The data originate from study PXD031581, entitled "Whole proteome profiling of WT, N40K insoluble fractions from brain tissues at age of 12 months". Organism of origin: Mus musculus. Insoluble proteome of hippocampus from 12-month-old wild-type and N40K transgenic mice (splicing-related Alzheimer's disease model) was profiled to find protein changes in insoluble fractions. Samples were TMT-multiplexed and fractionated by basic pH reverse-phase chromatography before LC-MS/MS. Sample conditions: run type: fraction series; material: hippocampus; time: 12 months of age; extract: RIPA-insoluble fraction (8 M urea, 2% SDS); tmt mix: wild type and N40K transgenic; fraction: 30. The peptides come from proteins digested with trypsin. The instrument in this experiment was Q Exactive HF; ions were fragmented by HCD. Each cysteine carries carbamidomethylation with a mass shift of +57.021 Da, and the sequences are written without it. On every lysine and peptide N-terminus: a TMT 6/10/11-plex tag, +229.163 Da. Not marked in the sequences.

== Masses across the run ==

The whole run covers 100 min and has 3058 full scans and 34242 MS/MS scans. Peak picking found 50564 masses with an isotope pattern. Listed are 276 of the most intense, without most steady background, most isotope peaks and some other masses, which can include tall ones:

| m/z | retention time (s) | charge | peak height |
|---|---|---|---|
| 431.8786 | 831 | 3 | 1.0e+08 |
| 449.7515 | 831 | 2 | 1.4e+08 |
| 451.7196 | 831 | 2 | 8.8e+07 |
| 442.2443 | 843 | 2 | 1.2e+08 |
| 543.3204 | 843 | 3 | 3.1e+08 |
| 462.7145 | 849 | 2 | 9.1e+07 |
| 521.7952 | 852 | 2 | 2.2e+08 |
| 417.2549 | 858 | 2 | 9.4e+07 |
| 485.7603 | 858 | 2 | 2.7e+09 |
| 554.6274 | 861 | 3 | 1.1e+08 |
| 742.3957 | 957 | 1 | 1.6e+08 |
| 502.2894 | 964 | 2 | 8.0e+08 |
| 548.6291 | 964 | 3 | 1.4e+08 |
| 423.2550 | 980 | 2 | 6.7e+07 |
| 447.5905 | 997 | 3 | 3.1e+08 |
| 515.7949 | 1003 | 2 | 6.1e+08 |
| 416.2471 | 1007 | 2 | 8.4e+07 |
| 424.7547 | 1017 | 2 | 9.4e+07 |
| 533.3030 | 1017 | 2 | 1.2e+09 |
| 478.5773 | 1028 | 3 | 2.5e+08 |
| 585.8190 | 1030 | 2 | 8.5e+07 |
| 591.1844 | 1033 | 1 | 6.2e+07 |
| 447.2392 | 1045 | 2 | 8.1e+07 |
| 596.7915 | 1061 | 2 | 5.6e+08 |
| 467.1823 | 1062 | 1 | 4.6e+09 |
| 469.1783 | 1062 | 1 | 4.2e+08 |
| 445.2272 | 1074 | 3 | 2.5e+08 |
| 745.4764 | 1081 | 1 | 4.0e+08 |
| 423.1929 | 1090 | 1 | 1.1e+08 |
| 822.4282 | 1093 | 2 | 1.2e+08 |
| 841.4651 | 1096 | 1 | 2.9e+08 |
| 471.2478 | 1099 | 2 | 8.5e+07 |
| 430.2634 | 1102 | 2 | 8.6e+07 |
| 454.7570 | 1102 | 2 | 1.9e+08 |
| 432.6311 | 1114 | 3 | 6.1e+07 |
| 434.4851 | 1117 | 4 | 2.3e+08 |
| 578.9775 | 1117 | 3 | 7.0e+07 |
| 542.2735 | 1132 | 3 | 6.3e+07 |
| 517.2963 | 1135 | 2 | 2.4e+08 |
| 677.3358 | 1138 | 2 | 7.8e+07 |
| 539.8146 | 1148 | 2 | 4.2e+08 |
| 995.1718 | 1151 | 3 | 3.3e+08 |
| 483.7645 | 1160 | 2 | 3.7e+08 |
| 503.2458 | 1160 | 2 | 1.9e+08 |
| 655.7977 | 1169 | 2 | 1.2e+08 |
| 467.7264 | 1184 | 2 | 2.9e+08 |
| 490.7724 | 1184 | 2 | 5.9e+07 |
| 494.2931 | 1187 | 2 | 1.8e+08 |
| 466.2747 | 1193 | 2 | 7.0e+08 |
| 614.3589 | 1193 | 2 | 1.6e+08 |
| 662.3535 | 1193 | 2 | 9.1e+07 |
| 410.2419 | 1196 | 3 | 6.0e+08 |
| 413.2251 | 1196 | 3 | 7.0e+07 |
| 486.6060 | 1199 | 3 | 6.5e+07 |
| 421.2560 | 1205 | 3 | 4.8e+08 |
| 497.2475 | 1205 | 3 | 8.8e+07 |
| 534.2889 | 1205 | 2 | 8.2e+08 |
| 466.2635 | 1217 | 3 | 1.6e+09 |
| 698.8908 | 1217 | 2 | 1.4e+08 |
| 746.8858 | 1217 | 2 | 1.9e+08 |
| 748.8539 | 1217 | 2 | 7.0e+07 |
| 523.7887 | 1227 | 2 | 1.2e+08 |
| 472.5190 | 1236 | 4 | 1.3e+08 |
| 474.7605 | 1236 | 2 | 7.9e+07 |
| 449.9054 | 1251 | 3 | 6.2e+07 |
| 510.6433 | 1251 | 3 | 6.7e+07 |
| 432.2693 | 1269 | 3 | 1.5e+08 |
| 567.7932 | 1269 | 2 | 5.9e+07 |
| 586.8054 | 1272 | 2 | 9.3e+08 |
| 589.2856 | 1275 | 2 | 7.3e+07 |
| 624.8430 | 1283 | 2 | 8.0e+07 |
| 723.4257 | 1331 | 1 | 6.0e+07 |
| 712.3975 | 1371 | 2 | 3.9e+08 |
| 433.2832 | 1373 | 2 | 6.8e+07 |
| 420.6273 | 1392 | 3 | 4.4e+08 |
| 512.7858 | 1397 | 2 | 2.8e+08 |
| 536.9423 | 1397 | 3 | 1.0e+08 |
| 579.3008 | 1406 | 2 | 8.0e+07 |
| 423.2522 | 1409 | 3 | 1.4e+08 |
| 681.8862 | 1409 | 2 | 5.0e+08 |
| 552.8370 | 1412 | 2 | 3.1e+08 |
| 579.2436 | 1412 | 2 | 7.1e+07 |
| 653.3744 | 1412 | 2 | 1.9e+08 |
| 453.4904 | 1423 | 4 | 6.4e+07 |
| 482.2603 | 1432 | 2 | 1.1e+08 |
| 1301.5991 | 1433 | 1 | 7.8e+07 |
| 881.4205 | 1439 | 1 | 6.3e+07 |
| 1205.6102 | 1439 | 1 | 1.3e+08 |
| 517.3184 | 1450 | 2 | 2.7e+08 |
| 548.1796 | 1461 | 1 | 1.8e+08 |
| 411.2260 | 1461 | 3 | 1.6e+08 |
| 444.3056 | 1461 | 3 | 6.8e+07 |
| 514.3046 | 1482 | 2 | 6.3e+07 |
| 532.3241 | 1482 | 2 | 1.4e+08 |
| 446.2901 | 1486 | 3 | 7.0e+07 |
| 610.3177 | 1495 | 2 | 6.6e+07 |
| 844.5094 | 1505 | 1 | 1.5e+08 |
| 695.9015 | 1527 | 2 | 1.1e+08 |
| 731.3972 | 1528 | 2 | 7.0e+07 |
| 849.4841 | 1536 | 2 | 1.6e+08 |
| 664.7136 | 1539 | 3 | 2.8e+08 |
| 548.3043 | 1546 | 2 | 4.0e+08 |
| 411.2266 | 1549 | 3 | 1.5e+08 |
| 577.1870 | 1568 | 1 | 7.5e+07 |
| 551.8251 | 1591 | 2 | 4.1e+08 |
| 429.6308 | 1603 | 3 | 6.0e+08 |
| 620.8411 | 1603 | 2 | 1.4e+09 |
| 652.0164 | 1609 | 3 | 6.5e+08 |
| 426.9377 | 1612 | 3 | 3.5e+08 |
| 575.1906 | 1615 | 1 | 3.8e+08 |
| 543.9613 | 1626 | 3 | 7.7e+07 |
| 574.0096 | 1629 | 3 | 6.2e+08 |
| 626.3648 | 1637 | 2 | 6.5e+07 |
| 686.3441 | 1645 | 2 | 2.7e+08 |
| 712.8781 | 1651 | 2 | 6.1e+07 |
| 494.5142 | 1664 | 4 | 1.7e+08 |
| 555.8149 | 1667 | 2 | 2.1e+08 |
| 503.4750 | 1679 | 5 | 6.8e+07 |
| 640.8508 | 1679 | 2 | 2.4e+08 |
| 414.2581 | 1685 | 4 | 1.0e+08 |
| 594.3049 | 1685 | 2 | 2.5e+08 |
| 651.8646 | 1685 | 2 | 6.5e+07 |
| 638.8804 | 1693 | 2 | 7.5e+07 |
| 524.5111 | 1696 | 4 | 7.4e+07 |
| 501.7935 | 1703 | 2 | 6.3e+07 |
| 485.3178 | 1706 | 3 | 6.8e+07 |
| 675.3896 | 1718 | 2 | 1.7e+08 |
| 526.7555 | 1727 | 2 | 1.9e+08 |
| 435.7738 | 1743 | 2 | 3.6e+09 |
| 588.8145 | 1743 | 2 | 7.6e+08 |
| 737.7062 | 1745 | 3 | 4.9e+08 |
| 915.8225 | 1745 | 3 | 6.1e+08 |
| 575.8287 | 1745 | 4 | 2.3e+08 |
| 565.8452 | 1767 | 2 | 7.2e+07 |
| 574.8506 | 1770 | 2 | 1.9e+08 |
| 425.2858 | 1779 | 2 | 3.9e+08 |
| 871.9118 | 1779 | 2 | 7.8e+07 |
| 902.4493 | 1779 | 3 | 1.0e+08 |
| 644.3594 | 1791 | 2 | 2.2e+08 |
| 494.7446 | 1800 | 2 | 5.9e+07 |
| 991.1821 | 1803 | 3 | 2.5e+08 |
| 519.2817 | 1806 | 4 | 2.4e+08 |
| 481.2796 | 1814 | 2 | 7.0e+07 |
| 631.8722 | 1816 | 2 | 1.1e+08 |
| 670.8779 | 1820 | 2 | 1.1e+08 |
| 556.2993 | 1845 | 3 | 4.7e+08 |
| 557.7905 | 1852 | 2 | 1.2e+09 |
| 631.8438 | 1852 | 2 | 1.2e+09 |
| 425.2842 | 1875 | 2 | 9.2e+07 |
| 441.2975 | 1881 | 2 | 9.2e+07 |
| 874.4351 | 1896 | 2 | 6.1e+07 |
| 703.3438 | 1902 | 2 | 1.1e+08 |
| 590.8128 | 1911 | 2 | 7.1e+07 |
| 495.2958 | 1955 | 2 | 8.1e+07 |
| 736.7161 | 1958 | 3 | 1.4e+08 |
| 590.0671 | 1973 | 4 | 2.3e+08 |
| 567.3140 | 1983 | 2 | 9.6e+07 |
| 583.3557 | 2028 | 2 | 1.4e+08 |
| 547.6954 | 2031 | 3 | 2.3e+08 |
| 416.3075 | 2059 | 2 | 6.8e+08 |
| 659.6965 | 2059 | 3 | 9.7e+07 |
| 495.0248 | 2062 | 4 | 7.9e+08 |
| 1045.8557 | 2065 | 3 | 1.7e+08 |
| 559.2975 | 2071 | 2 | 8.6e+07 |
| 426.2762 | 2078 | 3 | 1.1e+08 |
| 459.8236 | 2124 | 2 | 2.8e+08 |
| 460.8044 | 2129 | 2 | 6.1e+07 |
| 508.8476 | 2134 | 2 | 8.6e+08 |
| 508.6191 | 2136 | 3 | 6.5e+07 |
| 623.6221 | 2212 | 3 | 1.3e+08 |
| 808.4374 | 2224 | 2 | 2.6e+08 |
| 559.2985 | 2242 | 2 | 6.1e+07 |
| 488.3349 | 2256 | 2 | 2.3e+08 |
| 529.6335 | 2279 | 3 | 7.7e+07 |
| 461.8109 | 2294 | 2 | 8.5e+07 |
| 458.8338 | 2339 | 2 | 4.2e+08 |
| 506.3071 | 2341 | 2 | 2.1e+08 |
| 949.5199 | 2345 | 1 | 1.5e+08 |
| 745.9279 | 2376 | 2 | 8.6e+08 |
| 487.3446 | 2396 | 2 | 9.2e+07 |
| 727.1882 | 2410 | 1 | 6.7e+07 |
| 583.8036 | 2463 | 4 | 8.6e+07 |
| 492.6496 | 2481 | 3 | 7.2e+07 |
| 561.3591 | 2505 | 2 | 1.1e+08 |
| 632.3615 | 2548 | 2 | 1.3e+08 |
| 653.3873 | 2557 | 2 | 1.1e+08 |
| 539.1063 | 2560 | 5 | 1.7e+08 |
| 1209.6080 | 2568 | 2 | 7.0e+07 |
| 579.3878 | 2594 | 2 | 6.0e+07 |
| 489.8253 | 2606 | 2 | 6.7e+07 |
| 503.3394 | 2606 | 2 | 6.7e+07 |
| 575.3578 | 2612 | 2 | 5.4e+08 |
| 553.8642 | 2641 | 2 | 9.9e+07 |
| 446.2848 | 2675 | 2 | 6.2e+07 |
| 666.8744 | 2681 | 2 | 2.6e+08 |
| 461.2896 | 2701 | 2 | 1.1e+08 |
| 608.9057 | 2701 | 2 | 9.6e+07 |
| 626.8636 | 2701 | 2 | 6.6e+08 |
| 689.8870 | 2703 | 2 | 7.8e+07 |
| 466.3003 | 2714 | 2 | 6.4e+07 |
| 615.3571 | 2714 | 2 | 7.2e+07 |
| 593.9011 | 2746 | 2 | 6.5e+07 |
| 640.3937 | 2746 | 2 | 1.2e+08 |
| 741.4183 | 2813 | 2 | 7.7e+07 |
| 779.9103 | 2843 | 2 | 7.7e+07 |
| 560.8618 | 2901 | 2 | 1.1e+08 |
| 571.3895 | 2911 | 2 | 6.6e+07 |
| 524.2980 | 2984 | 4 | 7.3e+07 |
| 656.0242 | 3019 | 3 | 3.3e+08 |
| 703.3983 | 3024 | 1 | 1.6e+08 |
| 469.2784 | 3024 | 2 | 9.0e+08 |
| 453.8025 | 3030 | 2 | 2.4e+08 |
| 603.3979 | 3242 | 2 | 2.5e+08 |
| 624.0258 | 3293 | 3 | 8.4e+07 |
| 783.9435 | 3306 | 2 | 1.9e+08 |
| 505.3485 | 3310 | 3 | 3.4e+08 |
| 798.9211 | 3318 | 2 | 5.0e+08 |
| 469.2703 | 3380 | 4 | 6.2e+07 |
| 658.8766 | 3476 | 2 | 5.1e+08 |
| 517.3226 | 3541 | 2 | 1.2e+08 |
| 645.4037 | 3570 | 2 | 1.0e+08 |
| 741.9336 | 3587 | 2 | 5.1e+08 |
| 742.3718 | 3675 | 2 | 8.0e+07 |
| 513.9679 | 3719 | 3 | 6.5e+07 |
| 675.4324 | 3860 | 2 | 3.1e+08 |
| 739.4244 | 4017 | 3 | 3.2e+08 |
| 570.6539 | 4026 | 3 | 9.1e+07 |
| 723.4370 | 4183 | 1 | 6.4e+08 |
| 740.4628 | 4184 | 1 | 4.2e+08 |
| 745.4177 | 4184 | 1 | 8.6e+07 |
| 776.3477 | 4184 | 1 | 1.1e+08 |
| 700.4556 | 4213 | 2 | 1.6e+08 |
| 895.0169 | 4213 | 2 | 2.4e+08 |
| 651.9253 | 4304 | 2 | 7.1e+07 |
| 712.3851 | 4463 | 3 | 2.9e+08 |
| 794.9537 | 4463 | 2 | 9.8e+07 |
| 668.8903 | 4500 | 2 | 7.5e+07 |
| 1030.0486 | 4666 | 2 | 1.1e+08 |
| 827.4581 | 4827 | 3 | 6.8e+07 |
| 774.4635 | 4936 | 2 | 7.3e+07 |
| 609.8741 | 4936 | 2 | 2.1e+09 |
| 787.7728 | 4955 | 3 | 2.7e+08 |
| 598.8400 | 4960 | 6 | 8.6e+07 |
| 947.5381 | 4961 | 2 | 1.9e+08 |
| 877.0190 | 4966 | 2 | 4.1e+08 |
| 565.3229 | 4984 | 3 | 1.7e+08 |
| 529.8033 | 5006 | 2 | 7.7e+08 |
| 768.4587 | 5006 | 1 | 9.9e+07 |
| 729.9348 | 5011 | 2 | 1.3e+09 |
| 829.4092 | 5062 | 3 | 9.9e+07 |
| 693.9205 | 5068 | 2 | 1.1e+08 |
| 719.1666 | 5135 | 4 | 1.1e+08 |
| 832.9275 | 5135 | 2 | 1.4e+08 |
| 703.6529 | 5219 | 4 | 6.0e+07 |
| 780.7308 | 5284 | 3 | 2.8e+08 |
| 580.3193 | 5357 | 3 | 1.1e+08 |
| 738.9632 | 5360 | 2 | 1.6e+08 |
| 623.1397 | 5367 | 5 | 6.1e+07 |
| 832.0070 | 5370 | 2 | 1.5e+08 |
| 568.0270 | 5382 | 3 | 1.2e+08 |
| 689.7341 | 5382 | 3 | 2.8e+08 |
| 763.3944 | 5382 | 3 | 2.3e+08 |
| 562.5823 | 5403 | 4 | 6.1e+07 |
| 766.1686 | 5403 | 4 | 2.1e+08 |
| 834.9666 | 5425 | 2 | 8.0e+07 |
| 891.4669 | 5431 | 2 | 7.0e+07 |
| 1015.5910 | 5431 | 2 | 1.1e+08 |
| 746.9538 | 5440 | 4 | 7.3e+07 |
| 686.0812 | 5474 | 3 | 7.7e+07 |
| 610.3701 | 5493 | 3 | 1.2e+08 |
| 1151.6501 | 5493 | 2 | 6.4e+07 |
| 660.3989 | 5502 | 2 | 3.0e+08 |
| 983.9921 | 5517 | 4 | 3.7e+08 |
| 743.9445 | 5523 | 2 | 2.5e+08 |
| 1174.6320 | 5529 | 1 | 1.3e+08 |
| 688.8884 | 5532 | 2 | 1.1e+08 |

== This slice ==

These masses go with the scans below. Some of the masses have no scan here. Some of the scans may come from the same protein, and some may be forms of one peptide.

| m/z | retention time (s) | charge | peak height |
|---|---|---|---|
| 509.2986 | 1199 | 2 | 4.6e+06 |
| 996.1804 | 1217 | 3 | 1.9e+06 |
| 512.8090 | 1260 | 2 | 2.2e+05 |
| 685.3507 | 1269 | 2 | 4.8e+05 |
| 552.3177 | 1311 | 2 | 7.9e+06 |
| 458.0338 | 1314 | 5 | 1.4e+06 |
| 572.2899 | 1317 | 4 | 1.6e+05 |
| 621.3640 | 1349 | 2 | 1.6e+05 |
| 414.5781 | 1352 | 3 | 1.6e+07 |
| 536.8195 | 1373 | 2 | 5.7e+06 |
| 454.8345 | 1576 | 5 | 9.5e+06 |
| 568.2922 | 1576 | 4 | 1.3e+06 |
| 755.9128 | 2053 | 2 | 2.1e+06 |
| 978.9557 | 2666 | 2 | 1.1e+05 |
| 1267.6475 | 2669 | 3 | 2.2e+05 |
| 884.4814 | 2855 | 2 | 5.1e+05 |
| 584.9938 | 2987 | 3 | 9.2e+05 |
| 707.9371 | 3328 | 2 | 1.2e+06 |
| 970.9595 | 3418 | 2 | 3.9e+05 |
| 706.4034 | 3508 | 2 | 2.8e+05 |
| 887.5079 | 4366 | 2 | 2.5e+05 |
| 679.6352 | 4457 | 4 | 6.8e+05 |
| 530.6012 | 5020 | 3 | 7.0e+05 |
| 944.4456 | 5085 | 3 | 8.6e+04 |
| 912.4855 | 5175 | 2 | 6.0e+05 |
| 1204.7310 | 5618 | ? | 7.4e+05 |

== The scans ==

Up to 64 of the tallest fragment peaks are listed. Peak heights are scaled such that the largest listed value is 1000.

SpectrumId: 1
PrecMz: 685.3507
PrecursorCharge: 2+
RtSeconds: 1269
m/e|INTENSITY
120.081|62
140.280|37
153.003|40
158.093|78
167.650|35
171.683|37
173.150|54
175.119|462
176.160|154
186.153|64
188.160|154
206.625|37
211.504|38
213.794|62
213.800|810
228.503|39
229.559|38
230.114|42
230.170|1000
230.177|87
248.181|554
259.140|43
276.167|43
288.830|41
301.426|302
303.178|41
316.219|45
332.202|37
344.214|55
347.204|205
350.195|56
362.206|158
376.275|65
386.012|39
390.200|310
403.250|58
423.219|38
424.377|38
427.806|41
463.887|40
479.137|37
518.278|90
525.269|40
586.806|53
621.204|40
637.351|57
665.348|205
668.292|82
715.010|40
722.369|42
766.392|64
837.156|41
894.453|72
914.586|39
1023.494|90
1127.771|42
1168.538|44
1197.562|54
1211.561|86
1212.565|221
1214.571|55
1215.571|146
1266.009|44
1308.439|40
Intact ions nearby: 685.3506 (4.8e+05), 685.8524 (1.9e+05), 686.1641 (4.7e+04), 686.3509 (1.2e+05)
Labelled peaks: 175.12 [y1+], 276.17 [y2+], 347.20 [y3+], 344.21 [b1+], 518.28 [b3+], 665.35 [b4+], 766.39 [b5+], 894.45 [b6+], 1023.49 [b7+], 158.09 [y1-NH3+], 259.14 [y2-NH3+], 316.22 [a1+], 403.25 [a2+], 637.35 [a4+], 120.08 [immonium F], 230.17 [tag ion]
Matches:
1. NSSFTQEATR 0.99
From: Tyrosine-protein phosphatase non-receptor type 4 (Ptpn4, Q9WU22)

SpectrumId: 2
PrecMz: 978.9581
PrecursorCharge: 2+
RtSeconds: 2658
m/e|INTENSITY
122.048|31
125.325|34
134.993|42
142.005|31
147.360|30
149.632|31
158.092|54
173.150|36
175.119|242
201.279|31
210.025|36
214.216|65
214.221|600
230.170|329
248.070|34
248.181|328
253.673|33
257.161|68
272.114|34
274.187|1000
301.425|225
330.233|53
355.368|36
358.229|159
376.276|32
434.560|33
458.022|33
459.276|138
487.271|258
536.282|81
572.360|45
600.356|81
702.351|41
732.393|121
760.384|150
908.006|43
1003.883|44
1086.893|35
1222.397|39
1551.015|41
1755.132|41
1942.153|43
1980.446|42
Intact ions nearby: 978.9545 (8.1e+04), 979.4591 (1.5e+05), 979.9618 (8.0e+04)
Labelled peaks: 175.12 [y1+], 274.19 [y2+], 536.28 [y4+], 358.23 [b1+], 487.27 [b2+], 600.36 [b3+], 760.38 [b4+], 158.09 [y1-NH3+], 257.16 [y2-NH3+], 330.23 [a1+], 459.28 [a2+], 572.36 [a3+], 732.39 [a4+], 230.17 [tag ion]
Matches:
1. QELCPM(ox)GTGSDFDVR 0.99
From: SLIT and NTRK-like protein 4 (Slitrk4, Q810B8)

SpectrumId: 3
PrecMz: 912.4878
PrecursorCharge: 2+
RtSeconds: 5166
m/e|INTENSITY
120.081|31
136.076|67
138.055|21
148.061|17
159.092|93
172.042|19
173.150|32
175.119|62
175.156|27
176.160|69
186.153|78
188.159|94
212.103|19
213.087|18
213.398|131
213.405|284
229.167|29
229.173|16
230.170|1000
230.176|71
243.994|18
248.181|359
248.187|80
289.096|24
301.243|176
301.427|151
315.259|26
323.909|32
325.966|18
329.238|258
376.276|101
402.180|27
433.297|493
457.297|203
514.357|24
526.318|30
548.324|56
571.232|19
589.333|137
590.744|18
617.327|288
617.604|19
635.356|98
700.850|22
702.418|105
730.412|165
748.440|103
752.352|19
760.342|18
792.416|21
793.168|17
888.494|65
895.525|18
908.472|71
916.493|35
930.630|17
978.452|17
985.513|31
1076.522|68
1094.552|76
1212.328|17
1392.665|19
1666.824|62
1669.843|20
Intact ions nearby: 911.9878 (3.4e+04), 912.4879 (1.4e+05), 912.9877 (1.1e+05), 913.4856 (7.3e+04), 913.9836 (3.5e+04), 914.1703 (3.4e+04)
Labelled peaks: 376.28 [y1+], 433.30 [y2+], 548.32 [y3+], 635.36 [y4+], 748.44 [y5+], 908.47 [y6+], 1094.55 [y7+], 329.24 [b1+], 457.30 [b2+], 617.33 [b3+], 730.41 [b4+], 916.49 [b5+], 1076.52 [b6+], 301.24 [a1+], 589.33 [a3+], 702.42 [a4+], 888.49 [a5+], 289.10 [internal QC], 402.18 [internal QCL], 159.09 [immonium W], 230.17 [tag ion]
Matches:
1. VQCLWCLSDGK 0.90
From: WD repeat-containing protein 26 (Wdr26, Q8C6G8)

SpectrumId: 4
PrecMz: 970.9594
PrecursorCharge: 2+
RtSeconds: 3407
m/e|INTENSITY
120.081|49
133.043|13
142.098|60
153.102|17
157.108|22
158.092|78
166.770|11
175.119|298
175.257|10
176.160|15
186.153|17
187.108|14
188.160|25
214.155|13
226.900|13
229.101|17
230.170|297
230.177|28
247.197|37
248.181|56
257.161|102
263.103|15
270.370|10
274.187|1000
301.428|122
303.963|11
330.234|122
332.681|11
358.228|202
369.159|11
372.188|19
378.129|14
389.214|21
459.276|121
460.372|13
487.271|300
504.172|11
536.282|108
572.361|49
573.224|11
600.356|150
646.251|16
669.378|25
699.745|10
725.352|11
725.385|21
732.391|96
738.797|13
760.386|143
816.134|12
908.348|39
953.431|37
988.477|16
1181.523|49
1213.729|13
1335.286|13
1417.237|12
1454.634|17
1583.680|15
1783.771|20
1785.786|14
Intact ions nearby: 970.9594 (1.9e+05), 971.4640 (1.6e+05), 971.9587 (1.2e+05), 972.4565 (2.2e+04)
Against scan 2, this peptide measures about 16.00 Da lighter. Shared peaks include that scan's b1+, b2+, b3+, b4+, y1+, y2+ and y4+.
Labelled peaks: 175.12 [y1+], 274.19 [y2+], 389.21 [y3+], 536.28 [y4+], 953.43 [y9+], 1181.52 [y11+], 1454.63 [y13+], 1583.68 [y14+], 358.23 [b1+], 487.27 [b2+], 600.36 [b3+], 760.39 [b4+], 988.48 [b6+], 157.11 [y1-H2O+], 158.09 [y1-NH3+], 257.16 [y2-NH3+], 372.19 [y3-NH3+], 330.23 [a1+], 459.28 [a2+], 572.36 [a3+], 732.39 [a4+], 229.10 [internal PM], 263.10 [internal DF], 378.13 [internal DFD], 120.08 [immonium F], 133.04 [immonium C(cam)], 230.17 [tag ion]
Matches:
1. QELCPMGTGSDFDVR 0.99
From: SLIT and NTRK-like protein 4 (Slitrk4, Q810B8)

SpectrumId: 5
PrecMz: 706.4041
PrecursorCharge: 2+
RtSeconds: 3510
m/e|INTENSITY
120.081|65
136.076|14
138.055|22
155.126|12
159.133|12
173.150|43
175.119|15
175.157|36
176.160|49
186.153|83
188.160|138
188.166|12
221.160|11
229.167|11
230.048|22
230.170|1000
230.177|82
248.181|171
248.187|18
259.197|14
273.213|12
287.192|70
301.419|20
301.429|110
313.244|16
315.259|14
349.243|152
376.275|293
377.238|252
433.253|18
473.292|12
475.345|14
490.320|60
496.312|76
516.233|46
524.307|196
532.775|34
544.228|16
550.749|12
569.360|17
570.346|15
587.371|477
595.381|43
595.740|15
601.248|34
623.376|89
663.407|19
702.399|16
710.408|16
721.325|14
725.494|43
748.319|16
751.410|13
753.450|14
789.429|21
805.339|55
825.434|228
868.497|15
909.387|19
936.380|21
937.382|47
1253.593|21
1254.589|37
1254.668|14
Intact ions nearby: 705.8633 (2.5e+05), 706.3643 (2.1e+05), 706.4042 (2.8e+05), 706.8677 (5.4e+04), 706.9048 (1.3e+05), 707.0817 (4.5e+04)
Labelled peaks: 376.28 [y1+], 490.32 [y2+], 587.37 [y3+], 702.40 [y4+], 789.43 [y5+], 377.24 [b1+], 524.31 [b2+], 623.38 [b3+], 710.41 [b4+], 825.43 [b5+], 473.29 [y2-NH3+], 569.36 [y3-H2O+], 570.35 [y3-NH3+], 349.24 [a1+], 496.31 [a2+], 595.38 [a3+], 120.08 [immonium F], 230.17 [tag ion]
Matches:
1. FFVSDPNK 0.99
From: Tyrosine-protein phosphatase non-receptor type 4 (Ptpn4, Q9WU22)

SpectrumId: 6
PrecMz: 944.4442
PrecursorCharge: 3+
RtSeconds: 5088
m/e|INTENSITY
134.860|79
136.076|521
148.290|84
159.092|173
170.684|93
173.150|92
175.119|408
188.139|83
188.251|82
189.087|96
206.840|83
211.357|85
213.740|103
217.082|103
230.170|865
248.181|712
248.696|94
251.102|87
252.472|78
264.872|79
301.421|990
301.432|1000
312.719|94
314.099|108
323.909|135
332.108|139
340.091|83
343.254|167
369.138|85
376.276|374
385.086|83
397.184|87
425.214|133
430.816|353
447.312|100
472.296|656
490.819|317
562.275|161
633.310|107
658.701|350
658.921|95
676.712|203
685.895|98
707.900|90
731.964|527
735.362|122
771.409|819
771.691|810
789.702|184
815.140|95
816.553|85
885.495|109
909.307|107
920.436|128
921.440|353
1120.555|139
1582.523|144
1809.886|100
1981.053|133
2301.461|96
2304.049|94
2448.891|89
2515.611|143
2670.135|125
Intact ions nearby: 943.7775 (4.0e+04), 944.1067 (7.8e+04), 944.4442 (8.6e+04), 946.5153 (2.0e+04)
Labelled peaks: 175.12 [y1+], 425.21 [y3+], 562.28 [y4+], 633.31 [y5+], 920.44 [y7+], 1120.56 [y9+], 343.25 [b1+], 472.30 [b2+], 771.41 [b5+], 314.10 [internal SED-H2O], 332.11 [internal SED], 397.18 [internal TAHS], 136.08 [immonium Y], 159.09 [immonium W], 230.17 [tag ion], 921.44 [y7+ 13C]
Matches:
1. LEPSDLSEDSEYDSIWTAHSYR isolated at M+2 0.90
From: Rho guanine nucleotide exchange factor 7 (Arhgef7, Q9ES28)

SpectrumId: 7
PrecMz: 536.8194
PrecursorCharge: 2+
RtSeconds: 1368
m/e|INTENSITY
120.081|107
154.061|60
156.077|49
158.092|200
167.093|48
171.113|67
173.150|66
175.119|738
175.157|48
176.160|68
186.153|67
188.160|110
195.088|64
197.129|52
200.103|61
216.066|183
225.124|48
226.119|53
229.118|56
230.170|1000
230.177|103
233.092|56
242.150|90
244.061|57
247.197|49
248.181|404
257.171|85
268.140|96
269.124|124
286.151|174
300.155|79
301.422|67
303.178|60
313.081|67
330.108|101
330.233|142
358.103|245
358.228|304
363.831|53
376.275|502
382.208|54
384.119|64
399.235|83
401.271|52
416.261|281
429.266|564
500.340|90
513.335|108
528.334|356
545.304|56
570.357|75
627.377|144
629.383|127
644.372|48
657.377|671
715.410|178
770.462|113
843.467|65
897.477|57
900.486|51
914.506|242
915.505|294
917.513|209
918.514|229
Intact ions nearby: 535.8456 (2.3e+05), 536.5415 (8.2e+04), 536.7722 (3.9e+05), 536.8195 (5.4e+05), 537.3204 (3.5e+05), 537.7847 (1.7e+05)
Labelled peaks: 175.12 [y1+], 303.18 [y2+], 416.26 [y3+], 545.30 [y4+], 644.37 [y5+], 715.41 [y6+], 358.23 [b1+], 429.27 [b2+], 528.33 [b3+], 657.38 [b4+], 770.46 [b5+], 158.09 [y1-NH3+], 286.15 [y2-NH3+], 399.24 [y3-NH3+], 330.23 [a1+], 401.27 [a2+], 500.34 [a3+], 629.38 [a4+], 171.11 [internal AV], 229.12 [internal VE], 242.15 [internal LQ], 300.16 [internal AVE], 230.17 [tag ion]
Matches:
1. QAVELQR 0.99
From: WD repeat-containing protein 26 (Wdr26, Q8C6G8)

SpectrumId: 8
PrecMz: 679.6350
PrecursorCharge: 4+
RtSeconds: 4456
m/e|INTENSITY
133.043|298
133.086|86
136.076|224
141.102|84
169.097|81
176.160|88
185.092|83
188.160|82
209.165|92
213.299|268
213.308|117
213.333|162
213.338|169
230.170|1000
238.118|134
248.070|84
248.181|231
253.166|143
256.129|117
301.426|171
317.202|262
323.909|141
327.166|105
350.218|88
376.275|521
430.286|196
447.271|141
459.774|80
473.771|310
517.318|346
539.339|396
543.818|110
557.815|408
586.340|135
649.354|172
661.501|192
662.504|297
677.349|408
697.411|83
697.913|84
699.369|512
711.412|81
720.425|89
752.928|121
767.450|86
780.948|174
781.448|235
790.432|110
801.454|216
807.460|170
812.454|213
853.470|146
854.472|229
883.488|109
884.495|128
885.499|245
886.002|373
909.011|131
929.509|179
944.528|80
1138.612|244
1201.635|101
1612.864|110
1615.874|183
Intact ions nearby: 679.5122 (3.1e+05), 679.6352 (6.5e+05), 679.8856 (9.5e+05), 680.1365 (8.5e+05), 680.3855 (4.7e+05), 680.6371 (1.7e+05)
Labelled peaks: 376.28 [y1+], 539.34 [y2+], 699.37 [y3+], 812.45 [y4+], 883.49 [y5+], 1138.61 [y8+], 752.93 [y11++], 801.45 [y12++], 885.50 [y14++], 317.20 [b1+], 430.29 [b2+], 517.32 [b3+], 677.35 [b4+], 790.43 [b5+], 473.77 [b6++], 557.82 [b8++], 711.41 [b11++], 929.51 [b6-NH3+], 780.95 [b12-NH3++], 649.35 [a4+], 141.10 [internal PA-CO], 169.10 [internal PA], 185.09 [internal PS], 238.12 [internal PSA-H2O], 248.07 [internal SC], 256.13 [internal PSA], 327.17 [internal PSAA], 133.04 [immonium C(cam)], 136.08 [immonium Y], 230.17 [tag ion], 781.45 [b12-NH3++ 13C], 886.00 [y14++ 13C]
Matches:
1. SLSCLRPAPPLRPSAALCYK 0.99
From: Rho guanine nucleotide exchange factor 7 (Arhgef7, Q9ES28)

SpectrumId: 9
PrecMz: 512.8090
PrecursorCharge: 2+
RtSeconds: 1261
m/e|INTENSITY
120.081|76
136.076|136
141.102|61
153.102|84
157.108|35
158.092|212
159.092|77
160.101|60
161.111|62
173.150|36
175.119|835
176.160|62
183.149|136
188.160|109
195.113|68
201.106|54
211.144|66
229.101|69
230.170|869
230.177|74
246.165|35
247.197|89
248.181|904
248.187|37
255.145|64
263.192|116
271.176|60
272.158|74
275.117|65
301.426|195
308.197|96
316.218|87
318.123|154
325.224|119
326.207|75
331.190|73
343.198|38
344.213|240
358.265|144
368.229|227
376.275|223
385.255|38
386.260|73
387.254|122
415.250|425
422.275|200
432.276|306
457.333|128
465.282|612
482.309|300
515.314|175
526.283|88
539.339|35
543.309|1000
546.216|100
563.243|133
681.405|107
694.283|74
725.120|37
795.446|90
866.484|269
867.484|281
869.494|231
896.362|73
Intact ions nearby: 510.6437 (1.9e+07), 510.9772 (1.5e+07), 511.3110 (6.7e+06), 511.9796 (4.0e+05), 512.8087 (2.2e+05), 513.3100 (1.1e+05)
Labelled peaks: 175.12 [y1+], 385.26 [y3+], 482.31 [y4+], 681.41 [y6+], 344.21 [b1+], 415.25 [b2+], 543.31 [b3+], 157.11 [y1-H2O+], 158.09 [y1-NH3+], 271.18 [y2-NH3+], 368.23 [y3-NH3+], 465.28 [y4-NH3+], 526.28 [b3-NH3+], 316.22 [a1+], 387.25 [a2+], 515.31 [a3+], 183.15 [internal PI-CO], 195.11 [internal PP], 211.14 [internal PI], 308.20 [internal PPI], 230.17 [tag ion]
Matches:
1. NAQPPIR 0.99
From: Inactive phospholipase C-like protein 2 (Plcl2, Q8K394)

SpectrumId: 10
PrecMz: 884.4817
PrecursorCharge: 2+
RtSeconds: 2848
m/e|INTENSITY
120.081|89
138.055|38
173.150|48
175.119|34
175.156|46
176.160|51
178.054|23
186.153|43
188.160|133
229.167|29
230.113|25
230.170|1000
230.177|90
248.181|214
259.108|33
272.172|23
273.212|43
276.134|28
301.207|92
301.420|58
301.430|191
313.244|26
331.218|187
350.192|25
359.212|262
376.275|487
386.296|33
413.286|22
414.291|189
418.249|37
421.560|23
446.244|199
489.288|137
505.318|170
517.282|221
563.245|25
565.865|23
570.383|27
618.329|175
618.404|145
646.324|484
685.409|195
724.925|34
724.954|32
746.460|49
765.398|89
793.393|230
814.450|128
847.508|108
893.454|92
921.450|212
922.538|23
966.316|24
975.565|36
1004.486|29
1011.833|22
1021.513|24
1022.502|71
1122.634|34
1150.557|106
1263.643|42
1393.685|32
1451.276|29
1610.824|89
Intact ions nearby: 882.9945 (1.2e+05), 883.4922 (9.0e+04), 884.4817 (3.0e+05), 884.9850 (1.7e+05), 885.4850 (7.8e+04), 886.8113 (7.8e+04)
Labelled peaks: 376.28 [y1+], 505.32 [y2+], 618.40 [y3+], 746.46 [y4+], 847.51 [y5+], 975.57 [y6+], 1122.63 [y7+], 359.21 [b1+], 446.24 [b2+], 517.28 [b3+], 646.32 [b4+], 793.39 [b5+], 921.45 [b6+], 1022.50 [b7+], 1150.56 [b8+], 1263.64 [b9+], 1004.49 [b7-H2O+], 331.22 [a1+], 418.25 [a2+], 489.29 [a3+], 618.33 [a4+], 765.40 [a5+], 893.45 [a6+], 230.11 [internal QT], 276.13 [internal FQ], 120.08 [immonium F], 230.17 [tag ion]
Matches:
1. ESAEFQTQLEK 0.99
From: Nucleoprotein TPR (Tpr, F6ZDS4)

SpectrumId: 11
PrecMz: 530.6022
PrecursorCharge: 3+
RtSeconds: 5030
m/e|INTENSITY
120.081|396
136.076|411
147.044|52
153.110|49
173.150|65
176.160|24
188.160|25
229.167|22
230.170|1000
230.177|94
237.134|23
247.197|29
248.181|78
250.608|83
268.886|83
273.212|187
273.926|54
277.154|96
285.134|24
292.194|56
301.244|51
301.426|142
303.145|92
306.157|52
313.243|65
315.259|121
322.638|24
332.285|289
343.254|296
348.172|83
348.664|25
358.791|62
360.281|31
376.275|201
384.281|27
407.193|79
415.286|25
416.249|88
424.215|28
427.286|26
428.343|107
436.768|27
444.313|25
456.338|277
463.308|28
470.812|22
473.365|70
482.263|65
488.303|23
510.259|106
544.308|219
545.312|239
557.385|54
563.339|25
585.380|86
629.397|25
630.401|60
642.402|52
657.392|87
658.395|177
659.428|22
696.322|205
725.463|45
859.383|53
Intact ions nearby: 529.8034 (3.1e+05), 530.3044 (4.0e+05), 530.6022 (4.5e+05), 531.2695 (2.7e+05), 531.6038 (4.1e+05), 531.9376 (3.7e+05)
Labelled peaks: nothing assigned
Matches: no confident match

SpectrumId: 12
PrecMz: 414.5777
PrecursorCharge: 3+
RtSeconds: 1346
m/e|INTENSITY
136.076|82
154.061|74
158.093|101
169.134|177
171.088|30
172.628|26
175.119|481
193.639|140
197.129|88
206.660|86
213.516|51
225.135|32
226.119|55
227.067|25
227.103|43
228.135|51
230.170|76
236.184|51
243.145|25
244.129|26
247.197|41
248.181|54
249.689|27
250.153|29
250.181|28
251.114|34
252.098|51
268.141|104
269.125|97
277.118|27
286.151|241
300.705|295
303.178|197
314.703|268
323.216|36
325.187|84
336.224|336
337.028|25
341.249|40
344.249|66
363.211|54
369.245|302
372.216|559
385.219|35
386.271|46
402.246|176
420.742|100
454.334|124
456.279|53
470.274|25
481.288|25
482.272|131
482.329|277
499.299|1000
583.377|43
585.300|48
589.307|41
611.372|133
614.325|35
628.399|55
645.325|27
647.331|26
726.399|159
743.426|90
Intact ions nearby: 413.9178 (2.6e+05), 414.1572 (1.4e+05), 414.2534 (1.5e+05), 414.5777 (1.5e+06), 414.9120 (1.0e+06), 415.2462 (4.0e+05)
Labelled peaks: 175.12 [y1+], 303.18 [y2+], 402.25 [y3+], 499.30 [y4+], 250.15 [y4++], 614.33 [y5+], 386.27 [b1+], 193.64 [b1++], 250.18 [b2++], 628.40 [b3+], 314.70 [b3++], 743.43 [b4+], 372.22 [b4++], 420.74 [b5++], 470.27 [b6++], 158.09 [y1-NH3+], 286.15 [y2-NH3+], 385.22 [y3-NH3+], 481.29 [y4-H2O+], 482.27 [y4-NH3+], 482.33 [b2-NH3+], 611.37 [b3-NH3+], 726.40 [b4-NH3+], 363.21 [b4-H2O++], 169.13 [internal PV-CO], 197.13 [internal PV], 228.14 [internal VQ], 325.19 [internal PVQ], 230.17 [tag ion]
Matches:
1. RLEDPVQR 0.99
From: Sickle tail protein (Skt, A2AQ25)

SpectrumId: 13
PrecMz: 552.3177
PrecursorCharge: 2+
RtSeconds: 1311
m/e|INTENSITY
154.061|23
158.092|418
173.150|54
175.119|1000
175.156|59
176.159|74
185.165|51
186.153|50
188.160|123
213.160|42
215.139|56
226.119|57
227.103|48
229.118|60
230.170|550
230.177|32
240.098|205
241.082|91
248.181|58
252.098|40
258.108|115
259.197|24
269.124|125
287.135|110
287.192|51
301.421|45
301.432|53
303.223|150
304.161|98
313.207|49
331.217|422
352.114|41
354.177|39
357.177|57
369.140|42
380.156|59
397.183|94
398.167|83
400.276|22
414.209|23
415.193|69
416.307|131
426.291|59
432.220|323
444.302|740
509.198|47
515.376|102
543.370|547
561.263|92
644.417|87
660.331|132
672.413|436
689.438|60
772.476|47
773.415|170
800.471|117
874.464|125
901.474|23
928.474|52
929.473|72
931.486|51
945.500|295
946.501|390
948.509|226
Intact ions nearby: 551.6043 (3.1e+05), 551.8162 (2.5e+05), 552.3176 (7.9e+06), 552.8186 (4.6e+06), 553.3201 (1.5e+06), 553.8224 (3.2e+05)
Labelled peaks: 175.12 [y1+], 304.16 [y2+], 432.22 [y3+], 561.26 [y4+], 660.33 [y5+], 773.42 [y6+], 331.22 [b1+], 444.30 [b2+], 543.37 [b3+], 672.41 [b4+], 800.47 [b5+], 158.09 [y1-NH3+], 287.14 [y2-NH3+], 414.21 [y3-H2O+], 415.19 [y3-NH3+], 426.29 [b2-H2O+], 303.22 [a1+], 416.31 [a2+], 515.38 [a3+], 644.42 [a4+], 772.48 [a5+], 185.17 [internal LV-CO], 213.16 [internal LV], 229.12 [internal VE], 240.10 [internal EQ-H2O], 258.11 [internal EQ], 357.18 [internal VEQ], 230.17 [tag ion]
Matches:
1. TLVEQER 0.99
From: Sickle tail protein (Skt, A2AQ25)

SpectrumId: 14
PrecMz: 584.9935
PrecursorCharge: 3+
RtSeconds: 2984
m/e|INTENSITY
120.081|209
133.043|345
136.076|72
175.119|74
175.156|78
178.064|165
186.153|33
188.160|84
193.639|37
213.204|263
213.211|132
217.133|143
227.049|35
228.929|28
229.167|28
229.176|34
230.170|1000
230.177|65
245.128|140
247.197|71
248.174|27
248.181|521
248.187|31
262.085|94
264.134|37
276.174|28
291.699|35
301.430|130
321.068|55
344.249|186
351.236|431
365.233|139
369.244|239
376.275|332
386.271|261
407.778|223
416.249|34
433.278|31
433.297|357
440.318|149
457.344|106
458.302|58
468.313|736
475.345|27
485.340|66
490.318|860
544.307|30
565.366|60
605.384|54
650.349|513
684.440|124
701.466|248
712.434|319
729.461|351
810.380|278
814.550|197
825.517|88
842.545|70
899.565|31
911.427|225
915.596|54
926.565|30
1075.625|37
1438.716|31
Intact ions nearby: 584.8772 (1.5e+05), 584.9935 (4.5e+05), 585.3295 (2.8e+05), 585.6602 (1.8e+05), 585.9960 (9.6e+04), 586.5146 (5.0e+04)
Labelled peaks: 376.28 [y1+], 433.30 [y2+], 490.32 [y3+], 650.35 [y4+], 810.38 [y5+], 911.43 [y6+], 386.27 [b1+], 193.64 [b1++], 485.34 [b2+], 291.70 [b3++], 729.46 [b4+], 365.23 [b4++], 842.55 [b5+], 468.31 [b2-NH3+], 565.37 [b3-NH3+], 712.43 [b4-NH3+], 825.52 [b5-NH3+], 926.57 [b6-NH3+], 457.34 [a2+], 701.47 [a4+], 814.55 [a5+], 217.13 [internal PF-CO], 245.13 [internal PF], 262.09 [internal TC], 321.07 [internal CC], 120.08 [immonium F], 133.04 [immonium C(cam)], 230.17 [tag ion]
Matches:
1. RVPFITCCGGK 0.99
From: E3 ubiquitin-protein ligase MIB1 (Mib1, Q80SY4)

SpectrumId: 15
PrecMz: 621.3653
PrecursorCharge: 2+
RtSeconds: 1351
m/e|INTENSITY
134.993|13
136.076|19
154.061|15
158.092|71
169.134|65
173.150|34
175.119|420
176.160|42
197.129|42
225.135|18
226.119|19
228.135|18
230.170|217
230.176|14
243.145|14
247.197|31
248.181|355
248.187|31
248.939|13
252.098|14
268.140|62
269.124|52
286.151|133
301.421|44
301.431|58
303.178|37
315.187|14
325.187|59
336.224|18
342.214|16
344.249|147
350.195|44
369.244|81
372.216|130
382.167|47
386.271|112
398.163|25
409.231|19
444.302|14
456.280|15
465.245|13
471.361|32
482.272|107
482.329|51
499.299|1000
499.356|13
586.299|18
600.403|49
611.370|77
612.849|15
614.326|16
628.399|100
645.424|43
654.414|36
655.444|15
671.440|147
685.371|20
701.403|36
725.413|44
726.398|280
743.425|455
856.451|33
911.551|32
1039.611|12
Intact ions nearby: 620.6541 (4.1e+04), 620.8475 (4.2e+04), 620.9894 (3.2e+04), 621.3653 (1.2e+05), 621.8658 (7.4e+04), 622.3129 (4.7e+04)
The same neutral mass as scan 12, in a different charge state and at about the same time. Shared peaks include scan 12's b1+, b3+, b4+, b4++, y1+, y2+, y4+ and y5+.
Labelled peaks: 175.12 [y1+], 303.18 [y2+], 499.30 [y4+], 614.33 [y5+], 856.45 [y7+], 386.27 [b1+], 499.36 [b2+], 628.40 [b3+], 743.43 [b4+], 372.22 [b4++], 158.09 [y1-NH3+], 286.15 [y2-NH3+], 482.27 [y4-NH3+], 482.33 [b2-NH3+], 611.37 [b3-NH3+], 725.41 [b4-H2O+], 726.40 [b4-NH3+], 471.36 [a2+], 600.40 [a3+], 612.85 [prec-NH3++], 169.13 [internal PV-CO], 197.13 [internal PV], 228.14 [internal VQ], 325.19 [internal PVQ], 230.17 [tag ion]
Matches:
1. RLEDPVQR 0.98
From: Sickle tail protein (Skt, A2AQ25)

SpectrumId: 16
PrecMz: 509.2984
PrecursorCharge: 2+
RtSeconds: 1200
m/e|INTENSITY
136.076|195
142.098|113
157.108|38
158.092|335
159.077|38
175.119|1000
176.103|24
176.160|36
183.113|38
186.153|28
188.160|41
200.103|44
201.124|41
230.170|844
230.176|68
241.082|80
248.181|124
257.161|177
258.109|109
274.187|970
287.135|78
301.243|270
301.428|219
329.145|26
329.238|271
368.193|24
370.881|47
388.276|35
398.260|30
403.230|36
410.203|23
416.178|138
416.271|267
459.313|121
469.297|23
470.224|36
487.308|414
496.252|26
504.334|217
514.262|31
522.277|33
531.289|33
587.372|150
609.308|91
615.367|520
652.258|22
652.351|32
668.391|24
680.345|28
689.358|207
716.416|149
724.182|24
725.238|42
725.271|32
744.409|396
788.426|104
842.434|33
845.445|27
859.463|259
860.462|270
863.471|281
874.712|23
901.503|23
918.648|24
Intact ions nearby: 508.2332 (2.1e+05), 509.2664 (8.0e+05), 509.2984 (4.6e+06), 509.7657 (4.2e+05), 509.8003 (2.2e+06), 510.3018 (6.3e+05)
Labelled peaks: 175.12 [y1+], 274.19 [y2+], 403.23 [y3+], 531.29 [y4+], 689.36 [y6+], 329.24 [b1+], 416.27 [b2+], 487.31 [b3+], 615.37 [b4+], 744.41 [b5+], 157.11 [y1-H2O+], 158.09 [y1-NH3+], 257.16 [y2-NH3+], 514.26 [y4-NH3+], 398.26 [b2-H2O+], 469.30 [b3-H2O+], 301.24 [a1+], 388.28 [a2+], 459.31 [a3+], 587.37 [a4+], 716.42 [a5+], 159.08 [internal SA], 200.10 [internal AQ], 258.11 [internal QE], 287.14 [internal SAQ], 329.15 [internal AQE], 416.18 [internal SAQE], 230.17 [tag ion]
Matches:
1. VSAQEVR 0.99
From: Ezrin (Ezr, P26040)

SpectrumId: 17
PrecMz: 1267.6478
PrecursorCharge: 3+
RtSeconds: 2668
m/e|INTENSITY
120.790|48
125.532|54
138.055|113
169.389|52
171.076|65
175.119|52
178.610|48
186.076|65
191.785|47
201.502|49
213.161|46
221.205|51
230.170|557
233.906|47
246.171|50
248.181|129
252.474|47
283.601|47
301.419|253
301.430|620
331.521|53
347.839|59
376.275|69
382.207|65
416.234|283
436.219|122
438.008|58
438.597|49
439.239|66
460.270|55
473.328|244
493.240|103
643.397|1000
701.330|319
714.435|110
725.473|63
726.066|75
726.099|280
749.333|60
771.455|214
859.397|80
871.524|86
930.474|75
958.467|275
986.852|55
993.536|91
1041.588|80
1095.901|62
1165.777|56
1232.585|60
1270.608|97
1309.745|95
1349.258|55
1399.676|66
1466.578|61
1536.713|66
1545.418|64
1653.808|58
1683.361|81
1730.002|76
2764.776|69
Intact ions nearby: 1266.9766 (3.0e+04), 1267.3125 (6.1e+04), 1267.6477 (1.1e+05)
Labelled peaks: nothing assigned
Matches: not identified

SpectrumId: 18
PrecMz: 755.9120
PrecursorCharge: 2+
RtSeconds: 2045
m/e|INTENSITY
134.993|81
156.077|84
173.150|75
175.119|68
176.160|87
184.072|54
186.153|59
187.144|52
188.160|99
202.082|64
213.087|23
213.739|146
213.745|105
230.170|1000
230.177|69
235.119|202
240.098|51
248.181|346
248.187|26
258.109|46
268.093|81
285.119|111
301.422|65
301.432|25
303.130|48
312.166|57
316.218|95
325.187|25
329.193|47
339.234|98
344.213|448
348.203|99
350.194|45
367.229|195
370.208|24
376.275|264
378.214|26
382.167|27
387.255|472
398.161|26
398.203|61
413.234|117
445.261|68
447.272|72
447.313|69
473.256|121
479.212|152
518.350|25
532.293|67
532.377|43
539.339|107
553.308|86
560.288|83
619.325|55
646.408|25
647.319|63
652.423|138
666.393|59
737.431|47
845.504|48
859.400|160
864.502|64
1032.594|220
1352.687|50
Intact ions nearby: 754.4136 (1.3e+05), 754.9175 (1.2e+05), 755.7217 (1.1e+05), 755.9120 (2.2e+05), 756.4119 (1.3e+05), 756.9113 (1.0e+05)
Labelled peaks: 376.28 [y1+], 539.34 [y2+], 652.42 [y3+], 864.50 [y5+], 344.21 [b1+], 473.26 [b2+], 560.29 [b3+], 647.32 [b4+], 859.40 [b6+], 316.22 [a1+], 445.26 [a2+], 532.29 [a3+], 619.33 [a4+], 230.17 [tag ion]
Matches:
1. NESSPDLYK 0.99
From: Ubiquitin carboxyl-terminal hydrolase 11 (Usp11, Q99K46)

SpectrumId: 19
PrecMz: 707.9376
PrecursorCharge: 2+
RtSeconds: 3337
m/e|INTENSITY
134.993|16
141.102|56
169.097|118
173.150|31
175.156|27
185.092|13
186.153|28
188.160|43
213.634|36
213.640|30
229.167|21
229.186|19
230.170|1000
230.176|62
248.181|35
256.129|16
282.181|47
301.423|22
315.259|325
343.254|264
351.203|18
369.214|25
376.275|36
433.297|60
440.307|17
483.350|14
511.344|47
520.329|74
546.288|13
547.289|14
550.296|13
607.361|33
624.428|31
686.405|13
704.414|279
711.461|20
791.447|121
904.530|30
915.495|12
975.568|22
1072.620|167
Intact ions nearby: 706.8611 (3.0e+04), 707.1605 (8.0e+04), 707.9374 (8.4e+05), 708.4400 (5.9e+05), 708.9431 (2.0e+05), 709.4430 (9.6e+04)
Labelled peaks: 376.28 [y1+], 433.30 [y2+], 520.33 [y3+], 607.36 [y4+], 704.41 [y5+], 791.45 [y6+], 904.53 [y7+], 975.57 [y8+], 1072.62 [y9+], 343.25 [b1+], 440.31 [b2+], 511.34 [b3+], 624.43 [b4+], 711.46 [b5+], 686.41 [y5-H2O+], 315.26 [a1+], 483.35 [a3+], 141.10 [internal PA-CO], 169.10 [internal PA], 185.09 [internal SP], 282.18 [internal PAL], 369.21 [internal PALS], 230.17 [tag ion]
Matches:
1. IPALSPSSGK 0.99
From: Sickle tail protein (Skt, A2AQ25)

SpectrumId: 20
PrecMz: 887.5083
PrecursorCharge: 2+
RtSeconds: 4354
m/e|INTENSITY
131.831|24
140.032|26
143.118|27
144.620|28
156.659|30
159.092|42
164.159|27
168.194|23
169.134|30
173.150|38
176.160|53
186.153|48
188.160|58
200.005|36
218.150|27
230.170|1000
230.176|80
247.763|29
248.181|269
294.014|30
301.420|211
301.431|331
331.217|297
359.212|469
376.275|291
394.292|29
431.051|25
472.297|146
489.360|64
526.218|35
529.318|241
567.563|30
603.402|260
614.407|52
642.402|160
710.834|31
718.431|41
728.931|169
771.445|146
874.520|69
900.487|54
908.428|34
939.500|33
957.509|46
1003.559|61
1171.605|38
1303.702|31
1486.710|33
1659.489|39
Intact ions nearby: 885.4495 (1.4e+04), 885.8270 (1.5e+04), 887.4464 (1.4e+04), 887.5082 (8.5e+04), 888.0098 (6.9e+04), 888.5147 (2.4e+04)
Labelled peaks: 376.28 [y1+], 489.36 [y2+], 603.40 [y3+], 718.43 [y4+], 874.52 [y6+], 1003.56 [y7+], 359.21 [b1+], 472.30 [b2+], 529.32 [b3+], 642.40 [b4+], 771.45 [b5+], 900.49 [b6+], 957.51 [b7+], 1171.61 [b9+], 939.50 [b7-H2O+], 331.22 [a1+], 614.41 [a4+], 230.17 [tag ion]
Matches:
1. ELGLEEGVDNLK 0.99
From: DnaJ homolog subfamily C member 9 (Dnajc9, Q91WN1)

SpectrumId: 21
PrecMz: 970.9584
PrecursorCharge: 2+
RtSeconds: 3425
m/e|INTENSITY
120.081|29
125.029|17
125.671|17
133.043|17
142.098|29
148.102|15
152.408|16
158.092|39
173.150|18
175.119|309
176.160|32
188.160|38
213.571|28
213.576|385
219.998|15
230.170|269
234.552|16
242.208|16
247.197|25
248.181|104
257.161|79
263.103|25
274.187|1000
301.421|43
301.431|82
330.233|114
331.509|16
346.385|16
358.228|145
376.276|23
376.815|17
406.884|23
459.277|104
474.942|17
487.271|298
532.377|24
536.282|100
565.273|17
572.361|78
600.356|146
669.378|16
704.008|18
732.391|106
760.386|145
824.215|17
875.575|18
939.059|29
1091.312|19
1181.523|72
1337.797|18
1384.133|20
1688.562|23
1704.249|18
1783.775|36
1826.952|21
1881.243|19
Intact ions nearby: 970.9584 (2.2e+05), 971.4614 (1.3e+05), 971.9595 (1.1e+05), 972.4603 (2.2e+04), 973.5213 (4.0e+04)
Same precursor as scan 4 and at about the same time. Shared peaks include scan 4's b1+, b2+, b3+, b4+, y1+, y2+, y4+ and y11+.
Labelled peaks: 175.12 [y1+], 274.19 [y2+], 536.28 [y4+], 1181.52 [y11+], 358.23 [b1+], 487.27 [b2+], 600.36 [b3+], 760.39 [b4+], 158.09 [y1-NH3+], 257.16 [y2-NH3+], 330.23 [a1+], 459.28 [a2+], 572.36 [a3+], 732.39 [a4+], 263.10 [internal DF], 120.08 [immonium F], 133.04 [immonium C(cam)], 230.17 [tag ion]
Matches:
1. QELCPMGTGSDFDVR 0.99
From: SLIT and NTRK-like protein 4 (Slitrk4, Q810B8)

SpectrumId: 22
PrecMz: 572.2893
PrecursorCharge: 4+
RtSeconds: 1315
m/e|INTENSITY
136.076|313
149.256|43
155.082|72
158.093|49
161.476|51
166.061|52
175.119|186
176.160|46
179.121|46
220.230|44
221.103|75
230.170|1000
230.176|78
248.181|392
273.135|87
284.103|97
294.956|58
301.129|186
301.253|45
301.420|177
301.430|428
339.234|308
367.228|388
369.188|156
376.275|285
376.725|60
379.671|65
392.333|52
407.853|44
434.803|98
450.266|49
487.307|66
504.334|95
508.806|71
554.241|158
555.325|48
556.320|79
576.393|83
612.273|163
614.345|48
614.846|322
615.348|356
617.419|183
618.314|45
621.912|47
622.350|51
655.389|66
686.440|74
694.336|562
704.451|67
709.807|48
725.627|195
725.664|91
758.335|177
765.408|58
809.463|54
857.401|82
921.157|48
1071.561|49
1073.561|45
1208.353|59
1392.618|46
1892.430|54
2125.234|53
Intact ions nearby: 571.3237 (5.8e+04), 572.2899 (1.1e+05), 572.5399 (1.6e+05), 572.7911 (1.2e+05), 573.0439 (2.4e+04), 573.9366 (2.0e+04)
Labelled peaks: 376.28 [y1+], 504.33 [y2+], 617.42 [y3+], 508.81 [y6++], 614.85 [y8++], 367.23 [b1+], 758.34 [b4+], 379.67 [b4++], 487.31 [y2-NH3+], 450.27 [b2-CH4SO+], 694.34 [b4-CH4SO+], 857.40 [b5-CH4SO+], 339.23 [a1+], 369.19 [internal PDR], 612.27 [internal PDRQD], 136.08 [immonium Y], 230.17 [tag ion], 615.35 [y8++ 13C]
Matches:
1. HM(ox)EDYHPDRQDIQK 0.99
From: Rho guanine nucleotide exchange factor 7 (Arhgef7, Q9ES28)

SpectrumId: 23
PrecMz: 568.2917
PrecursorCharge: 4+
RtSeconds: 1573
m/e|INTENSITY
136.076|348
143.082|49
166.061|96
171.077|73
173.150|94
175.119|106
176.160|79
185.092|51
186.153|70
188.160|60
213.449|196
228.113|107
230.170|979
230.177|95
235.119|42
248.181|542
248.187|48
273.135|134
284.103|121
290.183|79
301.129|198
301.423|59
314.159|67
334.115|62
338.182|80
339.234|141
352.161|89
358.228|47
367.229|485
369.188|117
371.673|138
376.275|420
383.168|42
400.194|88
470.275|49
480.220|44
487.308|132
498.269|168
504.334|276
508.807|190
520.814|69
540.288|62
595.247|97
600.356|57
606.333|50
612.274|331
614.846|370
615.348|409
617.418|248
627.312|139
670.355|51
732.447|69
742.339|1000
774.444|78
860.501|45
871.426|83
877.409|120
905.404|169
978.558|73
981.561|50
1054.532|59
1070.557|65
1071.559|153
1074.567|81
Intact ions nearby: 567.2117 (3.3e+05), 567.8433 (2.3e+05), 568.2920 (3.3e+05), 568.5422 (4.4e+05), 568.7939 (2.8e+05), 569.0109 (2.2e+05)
Relative to scan 22, this peptide measures about 15.99 Da lighter. Recurring here: that scan's b1+, y1+, y2+, y3+, y6++ and y8++. Moved by the same mass, divided by the ion's charge: that scan's b4+ to 742.34, b4++ to 371.67.
Labelled peaks: 376.28 [y1+], 504.33 [y2+], 617.42 [y3+], 732.45 [y4+], 860.50 [y5+], 508.81 [y6++], 614.85 [y8++], 367.23 [b1+], 498.27 [b2+], 627.31 [b3+], 314.16 [b3++], 742.34 [b4+], 371.67 [b4++], 905.40 [b5+], 487.31 [y2-NH3+], 606.33 [y8-NH3++], 339.23 [a1+], 470.28 [a2+], 877.41 [a5+], 235.12 [internal HP], 273.14 [internal YH-CO], 301.13 [internal YH], 369.19 [internal PDR], 400.19 [internal DRQ], 612.27 [internal PDRQD], 136.08 [immonium Y], 230.17 [tag ion], 615.35 [y8++ 13C]
Matches:
1. HMEDYHPDRQDIQK 0.99
From: Rho guanine nucleotide exchange factor 7 (Arhgef7, Q9ES28)

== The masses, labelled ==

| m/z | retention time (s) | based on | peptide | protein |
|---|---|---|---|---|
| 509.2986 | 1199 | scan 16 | VSAQEVR | Ezr |
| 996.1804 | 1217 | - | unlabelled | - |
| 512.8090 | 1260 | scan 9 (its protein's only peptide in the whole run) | NAQPPIR | Plcl2 (rests on one peptide) |
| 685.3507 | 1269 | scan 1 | NSSFTQEATR | Ptpn4 |
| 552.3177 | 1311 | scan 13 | TLVEQER | Skt |
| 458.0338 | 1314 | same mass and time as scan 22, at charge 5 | HM(ox)EDYHPDRQDIQK | Arhgef7 |
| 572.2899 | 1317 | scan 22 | HM(ox)EDYHPDRQDIQK | Arhgef7 |
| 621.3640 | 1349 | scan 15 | RLEDPVQR | Skt |
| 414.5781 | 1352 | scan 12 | RLEDPVQR | Skt |
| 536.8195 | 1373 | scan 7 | QAVELQR | Wdr26 |
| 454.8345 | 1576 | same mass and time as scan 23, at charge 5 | HMEDYHPDRQDIQK | Arhgef7 |
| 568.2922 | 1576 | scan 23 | HMEDYHPDRQDIQK | Arhgef7 |
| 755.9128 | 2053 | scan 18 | NESSPDLYK | Usp11 |
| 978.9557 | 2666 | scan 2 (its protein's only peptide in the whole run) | QELCPM(ox)GTGSDFDVR | Slitrk4 (rests on one peptide) |
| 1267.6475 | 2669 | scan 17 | unlabelled | - |
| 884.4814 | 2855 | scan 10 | ESAEFQTQLEK | Tpr |
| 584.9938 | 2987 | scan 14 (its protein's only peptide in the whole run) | RVPFITCCGGK | Mib1 (rests on one peptide) |
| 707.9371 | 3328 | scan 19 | IPALSPSSGK | Skt |
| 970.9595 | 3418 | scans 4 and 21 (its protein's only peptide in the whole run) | QELCPMGTGSDFDVR | Slitrk4 (rests on one peptide) |
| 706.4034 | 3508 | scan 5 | FFVSDPNK | Ptpn4 |
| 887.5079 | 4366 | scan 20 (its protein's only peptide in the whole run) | ELGLEEGVDNLK | Dnajc9 (rests on one peptide) |
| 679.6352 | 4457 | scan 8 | SLSCLRPAPPLRPSAALCYK | Arhgef7 |
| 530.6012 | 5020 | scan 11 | unlabelled | - |
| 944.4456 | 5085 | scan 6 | LEPSDLSEDSEYDSIWTAHSYR isolated at M+2 | Arhgef7 |
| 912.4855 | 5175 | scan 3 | VQCLWCLSDGK | Wdr26 |
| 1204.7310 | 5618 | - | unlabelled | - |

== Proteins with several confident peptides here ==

- Scans 1 and 5: 2 peptides of Tyrosine-protein phosphatase non-receptor type 4 (Ptpn4, Q9WU22). These scans cover residues 109-116 and 401-410 of its 926 residues.
- Scans 3 and 7: 2 peptides of WD repeat-containing protein 26 (Wdr26, Q8C6G8). These scans cover residues 287-293 and 468-478 of its 641 residues.
- Scans 6, 8, 22 and 23: 3 peptides of Rho guanine nucleotide exchange factor 7 (Arhgef7, Q9ES28). These scans cover residues 402-415, 630-649 and 744-765 of its 862 residues.
- Scans 12, 13, 15 and 19: 3 peptides of Sickle tail protein (Skt, A2AQ25). These scans cover residues 695-702, 705-711 and 1804-1813 of its 1946 residues.